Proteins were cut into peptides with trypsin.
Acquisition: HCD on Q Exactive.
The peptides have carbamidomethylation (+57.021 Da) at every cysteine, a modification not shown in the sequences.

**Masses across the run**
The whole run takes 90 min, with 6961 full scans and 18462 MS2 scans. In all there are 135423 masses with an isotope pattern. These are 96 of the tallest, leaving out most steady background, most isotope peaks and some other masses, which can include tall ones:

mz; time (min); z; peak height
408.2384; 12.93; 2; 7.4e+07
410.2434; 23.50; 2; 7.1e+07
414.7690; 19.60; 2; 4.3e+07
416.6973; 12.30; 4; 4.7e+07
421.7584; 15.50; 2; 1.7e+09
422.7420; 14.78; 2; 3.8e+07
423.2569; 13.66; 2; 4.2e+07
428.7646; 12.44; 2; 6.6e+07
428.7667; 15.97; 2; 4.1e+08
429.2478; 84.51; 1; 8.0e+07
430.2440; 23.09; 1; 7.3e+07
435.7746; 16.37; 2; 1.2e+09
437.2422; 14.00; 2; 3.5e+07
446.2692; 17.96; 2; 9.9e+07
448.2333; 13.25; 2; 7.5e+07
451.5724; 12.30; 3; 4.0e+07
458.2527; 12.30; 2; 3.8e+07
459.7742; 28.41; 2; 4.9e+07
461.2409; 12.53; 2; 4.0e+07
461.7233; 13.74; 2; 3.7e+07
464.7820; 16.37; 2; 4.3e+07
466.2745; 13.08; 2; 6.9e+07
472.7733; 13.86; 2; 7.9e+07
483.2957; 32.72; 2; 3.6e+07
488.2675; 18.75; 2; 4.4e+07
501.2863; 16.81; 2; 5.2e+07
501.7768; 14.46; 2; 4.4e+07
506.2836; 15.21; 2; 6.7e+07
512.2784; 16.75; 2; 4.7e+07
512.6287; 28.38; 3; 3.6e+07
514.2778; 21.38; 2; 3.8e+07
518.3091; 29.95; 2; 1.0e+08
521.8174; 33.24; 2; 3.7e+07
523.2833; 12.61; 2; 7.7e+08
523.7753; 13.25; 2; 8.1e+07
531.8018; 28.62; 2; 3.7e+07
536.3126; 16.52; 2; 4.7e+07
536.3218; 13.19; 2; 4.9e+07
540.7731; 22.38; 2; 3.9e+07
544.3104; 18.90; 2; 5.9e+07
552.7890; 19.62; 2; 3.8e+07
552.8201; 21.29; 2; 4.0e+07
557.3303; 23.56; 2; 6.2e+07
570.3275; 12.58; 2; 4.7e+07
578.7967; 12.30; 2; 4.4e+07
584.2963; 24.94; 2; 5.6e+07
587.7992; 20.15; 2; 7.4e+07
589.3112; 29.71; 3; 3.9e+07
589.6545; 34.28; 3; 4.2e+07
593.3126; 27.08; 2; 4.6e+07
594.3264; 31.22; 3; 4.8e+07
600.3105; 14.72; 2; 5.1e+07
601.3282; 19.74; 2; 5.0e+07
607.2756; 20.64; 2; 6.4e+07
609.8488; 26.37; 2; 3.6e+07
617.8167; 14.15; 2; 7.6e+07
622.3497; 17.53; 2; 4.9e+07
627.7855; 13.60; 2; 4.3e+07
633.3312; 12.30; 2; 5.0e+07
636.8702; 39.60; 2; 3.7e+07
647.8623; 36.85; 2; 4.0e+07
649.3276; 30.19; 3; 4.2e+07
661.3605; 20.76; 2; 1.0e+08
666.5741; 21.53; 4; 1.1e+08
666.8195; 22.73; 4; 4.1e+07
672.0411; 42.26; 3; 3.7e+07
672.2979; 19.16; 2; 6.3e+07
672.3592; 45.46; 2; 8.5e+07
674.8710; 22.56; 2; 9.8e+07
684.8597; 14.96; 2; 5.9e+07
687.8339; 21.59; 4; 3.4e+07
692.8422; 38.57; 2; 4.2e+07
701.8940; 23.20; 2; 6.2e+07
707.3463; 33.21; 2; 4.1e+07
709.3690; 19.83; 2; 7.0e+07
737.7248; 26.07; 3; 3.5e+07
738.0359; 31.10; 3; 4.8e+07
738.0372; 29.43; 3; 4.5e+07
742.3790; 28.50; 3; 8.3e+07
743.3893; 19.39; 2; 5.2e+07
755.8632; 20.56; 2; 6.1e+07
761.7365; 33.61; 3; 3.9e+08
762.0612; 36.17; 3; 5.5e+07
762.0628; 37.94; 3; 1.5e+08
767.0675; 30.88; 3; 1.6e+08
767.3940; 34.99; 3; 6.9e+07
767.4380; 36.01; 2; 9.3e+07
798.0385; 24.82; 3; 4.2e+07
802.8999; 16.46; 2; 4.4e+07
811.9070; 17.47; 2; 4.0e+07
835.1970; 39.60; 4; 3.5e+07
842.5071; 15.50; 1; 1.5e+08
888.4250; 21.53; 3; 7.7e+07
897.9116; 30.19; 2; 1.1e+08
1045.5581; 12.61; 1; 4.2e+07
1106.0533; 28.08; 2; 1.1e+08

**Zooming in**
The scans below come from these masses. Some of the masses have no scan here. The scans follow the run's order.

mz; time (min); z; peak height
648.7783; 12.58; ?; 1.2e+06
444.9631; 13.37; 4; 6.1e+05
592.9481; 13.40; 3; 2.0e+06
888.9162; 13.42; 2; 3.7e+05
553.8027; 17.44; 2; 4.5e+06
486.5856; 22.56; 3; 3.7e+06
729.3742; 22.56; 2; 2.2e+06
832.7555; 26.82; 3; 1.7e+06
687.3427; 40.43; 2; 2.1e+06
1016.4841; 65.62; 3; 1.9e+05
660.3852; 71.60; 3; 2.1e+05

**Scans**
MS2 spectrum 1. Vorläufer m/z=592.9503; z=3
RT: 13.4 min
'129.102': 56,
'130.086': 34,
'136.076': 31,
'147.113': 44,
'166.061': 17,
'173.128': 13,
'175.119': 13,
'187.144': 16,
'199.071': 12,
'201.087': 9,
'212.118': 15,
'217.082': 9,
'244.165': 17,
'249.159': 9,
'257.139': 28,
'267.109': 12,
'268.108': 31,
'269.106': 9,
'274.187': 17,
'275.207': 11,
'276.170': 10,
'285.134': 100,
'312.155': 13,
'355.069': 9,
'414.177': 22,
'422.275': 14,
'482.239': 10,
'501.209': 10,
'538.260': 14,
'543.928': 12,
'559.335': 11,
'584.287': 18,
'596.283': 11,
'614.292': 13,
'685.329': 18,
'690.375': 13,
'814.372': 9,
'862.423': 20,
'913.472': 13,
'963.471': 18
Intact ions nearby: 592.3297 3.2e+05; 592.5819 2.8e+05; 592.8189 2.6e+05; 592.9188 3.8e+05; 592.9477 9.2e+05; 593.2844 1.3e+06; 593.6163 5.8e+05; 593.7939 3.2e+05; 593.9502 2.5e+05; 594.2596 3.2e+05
Top candidate: FHESLAETGDMHFKK (prob. 99%)
Explained peaks: b2 (285.134) | y1-H2O (129.102) | y1 (147.113) | y1-NH3 (130.086) | a2 (257.139) | b3 (414.177) | y7 (862.423) | y8 (963.471) | b6 (685.329) | y3 (422.275) | y5 (690.375) | b5 (614.292) | int. HE (267.109) | int. ES-H2O (199.071) | y14 3+ (543.928) | y4 (559.335) | b5-H2O (596.283) | y2 (275.207) | y8 2+ (482.239) | int. FK (276.170) | b4 (501.209) | int. ES (217.082) | int. AE (201.087) | int. MH (269.106) | b7 (814.372)

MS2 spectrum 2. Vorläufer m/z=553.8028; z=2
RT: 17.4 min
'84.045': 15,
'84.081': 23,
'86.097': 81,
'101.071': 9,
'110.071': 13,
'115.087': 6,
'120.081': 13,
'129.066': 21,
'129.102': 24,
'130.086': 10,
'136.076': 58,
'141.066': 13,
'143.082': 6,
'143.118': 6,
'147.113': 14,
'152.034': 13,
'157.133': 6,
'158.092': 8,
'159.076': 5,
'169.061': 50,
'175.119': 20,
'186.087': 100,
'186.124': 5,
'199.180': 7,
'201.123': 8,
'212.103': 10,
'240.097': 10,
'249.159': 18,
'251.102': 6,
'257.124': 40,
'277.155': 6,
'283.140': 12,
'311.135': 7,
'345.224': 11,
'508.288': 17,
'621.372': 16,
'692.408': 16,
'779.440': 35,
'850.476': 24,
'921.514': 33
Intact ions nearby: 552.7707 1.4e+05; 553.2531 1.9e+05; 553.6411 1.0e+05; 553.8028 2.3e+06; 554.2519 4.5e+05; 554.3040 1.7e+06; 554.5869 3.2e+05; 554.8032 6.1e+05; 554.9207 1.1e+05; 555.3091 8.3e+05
Top candidate: GQAASALYGIR (prob. 99%)
Explained peaks: b2 (186.087) | imm(L/I) (86.097) | imm(Y) (136.076) | b2-NH3 (169.061) | b3 (257.124) | y7 (779.440) | y9 (921.514) | y8 (850.476) | y1 (175.119) | int. LY-CO (249.159) | y4 (508.288) | y6 (692.408) | y5 (621.372) | imm(Q-NH3) (84.045) | int. AS-H2O (141.066) | y3 (345.224) | b3-NH3 (240.097) | imm(Q) (101.071) | a2 (158.092) | b4-NH3 (311.135) | int. LY (277.155) | int. AA-CO (115.087) | int. AA (143.082) | int. AS (159.076)

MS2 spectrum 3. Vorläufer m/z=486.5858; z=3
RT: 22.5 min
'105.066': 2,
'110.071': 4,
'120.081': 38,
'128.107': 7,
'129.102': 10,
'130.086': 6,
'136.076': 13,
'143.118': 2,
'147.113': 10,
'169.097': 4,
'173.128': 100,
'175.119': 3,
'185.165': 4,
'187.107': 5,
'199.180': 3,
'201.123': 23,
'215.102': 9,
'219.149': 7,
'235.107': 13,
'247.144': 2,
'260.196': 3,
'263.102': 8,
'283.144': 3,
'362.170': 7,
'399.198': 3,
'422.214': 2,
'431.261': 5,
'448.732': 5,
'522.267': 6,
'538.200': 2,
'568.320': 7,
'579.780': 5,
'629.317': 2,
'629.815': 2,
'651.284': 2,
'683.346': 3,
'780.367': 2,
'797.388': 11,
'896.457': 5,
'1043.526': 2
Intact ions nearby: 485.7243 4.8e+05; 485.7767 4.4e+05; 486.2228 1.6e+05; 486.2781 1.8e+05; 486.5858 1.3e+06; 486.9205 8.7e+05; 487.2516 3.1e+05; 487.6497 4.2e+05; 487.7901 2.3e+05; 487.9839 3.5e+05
Top candidate: SIVDFVNDHGNIK (prob. 99%)
Explained peaks: a2 (173.128) | imm(F) (120.081) | b2 (201.123) | int. DF-CO (235.107) | y7 (797.388) | y1 (147.113) | y1-H2O (129.102) | int. VD (215.102) | int. DF (263.102) | y5 (568.320) | int. FV-CO (219.149) | int. VDF (362.170) | y1-NH3 (130.086) | y9 2+ (522.267) | y4 (431.261) | int. VD-CO (187.107) | y8 2+ (448.732) | y10 2+ (579.780) | y8 (896.457) | imm(H) (110.071) | y6 (683.346) | y7 2+ (399.198) | y2 (260.196) | int. FV (247.144) | y11 2+ iso1 (629.815) | y11 2+ (629.317) | y7-NH3 (780.367) | y9 (1043.526) | int. HGNI (422.214)

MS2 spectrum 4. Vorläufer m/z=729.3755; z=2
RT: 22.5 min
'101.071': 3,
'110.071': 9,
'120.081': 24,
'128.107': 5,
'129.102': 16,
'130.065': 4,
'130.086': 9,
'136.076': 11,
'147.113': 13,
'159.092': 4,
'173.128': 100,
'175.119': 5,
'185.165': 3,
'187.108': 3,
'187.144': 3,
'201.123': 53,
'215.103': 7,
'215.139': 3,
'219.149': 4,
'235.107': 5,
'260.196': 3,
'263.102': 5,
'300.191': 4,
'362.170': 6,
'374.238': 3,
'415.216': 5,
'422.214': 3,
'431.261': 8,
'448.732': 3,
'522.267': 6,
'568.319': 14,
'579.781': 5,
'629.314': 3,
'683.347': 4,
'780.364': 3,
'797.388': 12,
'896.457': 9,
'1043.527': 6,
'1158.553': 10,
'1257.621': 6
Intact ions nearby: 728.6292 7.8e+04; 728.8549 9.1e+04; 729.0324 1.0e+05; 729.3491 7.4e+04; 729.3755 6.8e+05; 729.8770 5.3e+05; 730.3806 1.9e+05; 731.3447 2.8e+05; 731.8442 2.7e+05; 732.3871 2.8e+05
Same neutral mass as scan 3, at another charge and at about the same time. Shared peaks include scan 3's y6, y7, y8, y8 2+, y9, y9 2+, y10 2+ and y11 2+.
Top candidate: SIVDFVNDHGNIK (prob. 99%)
Explained peaks: a2 (173.128) | b2 (201.123) | imm(F) (120.081) | y1-H2O (129.102) | y5 (568.319) | y1 (147.113) | y7 (797.388) | y10 (1158.553) | y8 (896.457) | y1-NH3 (130.086) | imm(H) (110.071) | y4 (431.261) | int. VD (215.103) | y9 (1043.527) | int. VDF (362.170) | y11 (1257.621) | y9 2+ (522.267) | int. DF (263.102) | y10 2+ (579.781) | b4 (415.216) | int. DF-CO (235.107) | y6 (683.347) | b3 (300.191) | y2 (260.196) | int. VD-CO (187.108) | y7-NH3 (780.364) | int. HGNI (422.214) | y11 2+ (629.314) | y3 (374.238) | y8 2+ (448.732)

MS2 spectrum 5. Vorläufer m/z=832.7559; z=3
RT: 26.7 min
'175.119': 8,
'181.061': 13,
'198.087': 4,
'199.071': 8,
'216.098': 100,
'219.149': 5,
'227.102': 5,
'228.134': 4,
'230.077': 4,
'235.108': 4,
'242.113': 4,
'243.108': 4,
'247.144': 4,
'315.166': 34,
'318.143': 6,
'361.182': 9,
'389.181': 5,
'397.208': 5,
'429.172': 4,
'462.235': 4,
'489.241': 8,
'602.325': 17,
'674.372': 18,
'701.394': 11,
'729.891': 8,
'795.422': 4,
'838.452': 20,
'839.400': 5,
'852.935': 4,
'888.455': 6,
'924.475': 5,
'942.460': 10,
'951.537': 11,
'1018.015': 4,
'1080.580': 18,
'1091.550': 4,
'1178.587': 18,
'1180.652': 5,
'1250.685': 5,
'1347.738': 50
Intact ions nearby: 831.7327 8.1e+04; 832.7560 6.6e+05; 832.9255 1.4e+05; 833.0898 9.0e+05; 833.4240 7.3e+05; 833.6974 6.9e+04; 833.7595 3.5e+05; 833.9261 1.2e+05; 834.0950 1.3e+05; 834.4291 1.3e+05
Top candidate: SQIFSTAADNQPAVDIHVLQGER (prob. 90%)
Explained peaks: b2 (216.098) | y7 (838.452) | y5 (602.325) | y8 (951.537) | y6 (701.394) | y3 (361.182) | y1 (175.119) | y4 (489.241) | b2-NH3 (199.071) | int. NQ (243.108) | b2-H2O (198.087) | int. DN (230.077) | int. FS (235.108) | int. ADNQ (429.172)

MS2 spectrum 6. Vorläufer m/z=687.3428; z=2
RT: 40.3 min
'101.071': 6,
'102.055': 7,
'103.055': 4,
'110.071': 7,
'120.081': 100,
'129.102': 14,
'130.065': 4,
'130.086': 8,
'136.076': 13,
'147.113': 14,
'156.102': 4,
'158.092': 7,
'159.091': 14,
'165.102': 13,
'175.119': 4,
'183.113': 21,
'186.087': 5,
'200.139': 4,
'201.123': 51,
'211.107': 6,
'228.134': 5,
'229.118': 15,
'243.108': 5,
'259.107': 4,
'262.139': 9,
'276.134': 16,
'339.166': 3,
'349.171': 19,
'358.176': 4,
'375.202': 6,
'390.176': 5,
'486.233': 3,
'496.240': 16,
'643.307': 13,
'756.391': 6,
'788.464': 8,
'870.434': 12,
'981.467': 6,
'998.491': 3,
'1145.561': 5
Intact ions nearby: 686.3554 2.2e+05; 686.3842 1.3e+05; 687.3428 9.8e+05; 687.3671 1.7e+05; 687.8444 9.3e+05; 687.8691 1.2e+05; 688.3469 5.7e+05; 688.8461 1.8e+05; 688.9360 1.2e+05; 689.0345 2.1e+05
Top candidate: EVFQNLFFSDK (prob. 99%)
Explained peaks: imm(F) (120.081) | a2 (201.123) | y3 (349.171) | y4 (496.240) | int. FQ (276.134) | b2 (229.118) | y1-H2O (129.102) | y1 (147.113) | y5 (643.307) | y7 (870.434) | y2 (262.139) | y1-NH3 (130.086) | a1 (102.055) | y8-NH3 (981.467) | int. VFQ (375.202) | b2-H2O (211.107) | y6 (756.391) | imm(Q) (101.071) | y9 (1145.561) | int. QN (243.108) | int. NL (228.134) | int. FQN (390.176) | b3-H2O (358.176) | int. NL-CO (200.139) | b4-H2O (486.233) | y8 (998.491)

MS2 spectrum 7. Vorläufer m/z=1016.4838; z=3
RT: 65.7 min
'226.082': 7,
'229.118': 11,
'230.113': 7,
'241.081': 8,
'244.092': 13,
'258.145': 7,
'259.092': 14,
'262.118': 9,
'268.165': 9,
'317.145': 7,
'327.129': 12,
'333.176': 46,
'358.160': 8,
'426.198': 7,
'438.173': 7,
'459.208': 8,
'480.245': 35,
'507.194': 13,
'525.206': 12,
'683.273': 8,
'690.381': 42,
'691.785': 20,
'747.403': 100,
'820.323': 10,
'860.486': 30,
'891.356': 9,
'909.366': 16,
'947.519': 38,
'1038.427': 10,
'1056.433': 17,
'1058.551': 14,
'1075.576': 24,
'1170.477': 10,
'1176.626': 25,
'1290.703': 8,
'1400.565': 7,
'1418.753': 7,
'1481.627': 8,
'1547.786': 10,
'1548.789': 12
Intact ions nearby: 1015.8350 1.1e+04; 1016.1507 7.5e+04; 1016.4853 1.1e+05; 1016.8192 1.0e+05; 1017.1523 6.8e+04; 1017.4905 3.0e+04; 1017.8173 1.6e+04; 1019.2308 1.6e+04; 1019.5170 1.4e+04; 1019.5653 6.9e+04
Top candidate: ENGHSPSEAFNETVEELTQSLGPLFGEK selected as M+1 (prob. 99%)
Explained peaks: y7 (747.403) | y3 (333.176) | y6 (690.381) | y9 (947.519) | y4 (480.245) | y8 (860.486) | y11 (1176.626) | y10 (1075.576) | b13-H2O 2+ (691.785) | b10 (1056.433) | b9 (909.366) | y10-NH3 (1058.551) | int. EE (259.092) | b5-H2O (507.194) | b2 (244.092) | b5 (525.206) | y14 iso1 (1548.789) | int. VE (229.118) | b8-H2O (820.323) | b10-H2O (1038.427) | y14 (1547.786) | b11 (1170.477) | b9-H2O (891.356) | int. FN (262.118) | int. LGP (268.165) | int. VEE (358.160) | int. ETVE (459.208) | int. EE-H2O (241.081) | b14-H2O (1481.627) | y2-H2O (258.145) | b4 (438.173) | int. TQ (230.113) | b13 (1400.565) | b2-H2O (226.082) | y13 (1418.753) | int. TQS (317.145)

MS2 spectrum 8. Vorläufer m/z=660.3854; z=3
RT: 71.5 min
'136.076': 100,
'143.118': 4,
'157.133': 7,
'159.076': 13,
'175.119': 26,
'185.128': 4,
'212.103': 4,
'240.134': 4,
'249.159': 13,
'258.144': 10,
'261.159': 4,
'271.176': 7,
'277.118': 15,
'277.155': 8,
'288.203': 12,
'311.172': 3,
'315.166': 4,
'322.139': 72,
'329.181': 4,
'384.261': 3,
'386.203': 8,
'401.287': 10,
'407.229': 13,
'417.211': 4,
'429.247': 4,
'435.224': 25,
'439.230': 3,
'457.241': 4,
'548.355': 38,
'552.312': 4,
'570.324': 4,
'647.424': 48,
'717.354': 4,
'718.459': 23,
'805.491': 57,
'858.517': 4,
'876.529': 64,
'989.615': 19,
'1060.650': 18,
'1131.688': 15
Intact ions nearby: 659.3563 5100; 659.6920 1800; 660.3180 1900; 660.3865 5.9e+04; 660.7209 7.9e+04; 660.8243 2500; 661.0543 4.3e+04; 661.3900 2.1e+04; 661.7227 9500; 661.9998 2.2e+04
Top candidate: SAYIVGSGLAALASAVFLIR (prob. 99%)
Explained peaks: imm(Y) (136.076) | b3 (322.139) | y8 (876.529) | y7 (805.491) | y5 (647.424) | y4 (548.355) | y1 (175.119) | b4 (435.224) | y6 (718.459) | y9 (989.615) | y10 (1060.650) | y11 (1131.688) | a4 (407.229) | b2 (159.076) | int. YI-CO (249.159) | y2 (288.203) | int. SGL (258.144) | y3 (401.287) | int. YI (277.155) | y2-NH3 (271.176) | int. LA-CO (157.133) | int. LA (185.128) | int. GSGL (315.166) | int. SGL-H2O (240.134) | int. SGLA (329.181) | int. FL (261.159) | b8-H2O (717.354) | b4-H2O (417.211) | y8-H2O (858.517) | y3-NH3 (384.261)

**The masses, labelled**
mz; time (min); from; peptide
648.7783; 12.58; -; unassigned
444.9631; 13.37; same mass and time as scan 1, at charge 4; FHESLAETGDMHFKK
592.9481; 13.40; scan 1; FHESLAETGDMHFKK
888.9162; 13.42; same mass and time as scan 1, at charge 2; FHESLAETGDMHFKK
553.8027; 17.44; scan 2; GQAASALYGIR
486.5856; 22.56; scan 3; SIVDFVNDHGNIK
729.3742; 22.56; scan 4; SIVDFVNDHGNIK
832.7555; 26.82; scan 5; SQIFSTAADNQPAVDIHVLQGER
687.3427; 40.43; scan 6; EVFQNLFFSDK
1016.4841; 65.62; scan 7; ENGHSPSEAFNETVEELTQSLGPLFGEK selected as M+1
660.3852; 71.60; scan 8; SAYIVGSGLAALASAVFLIR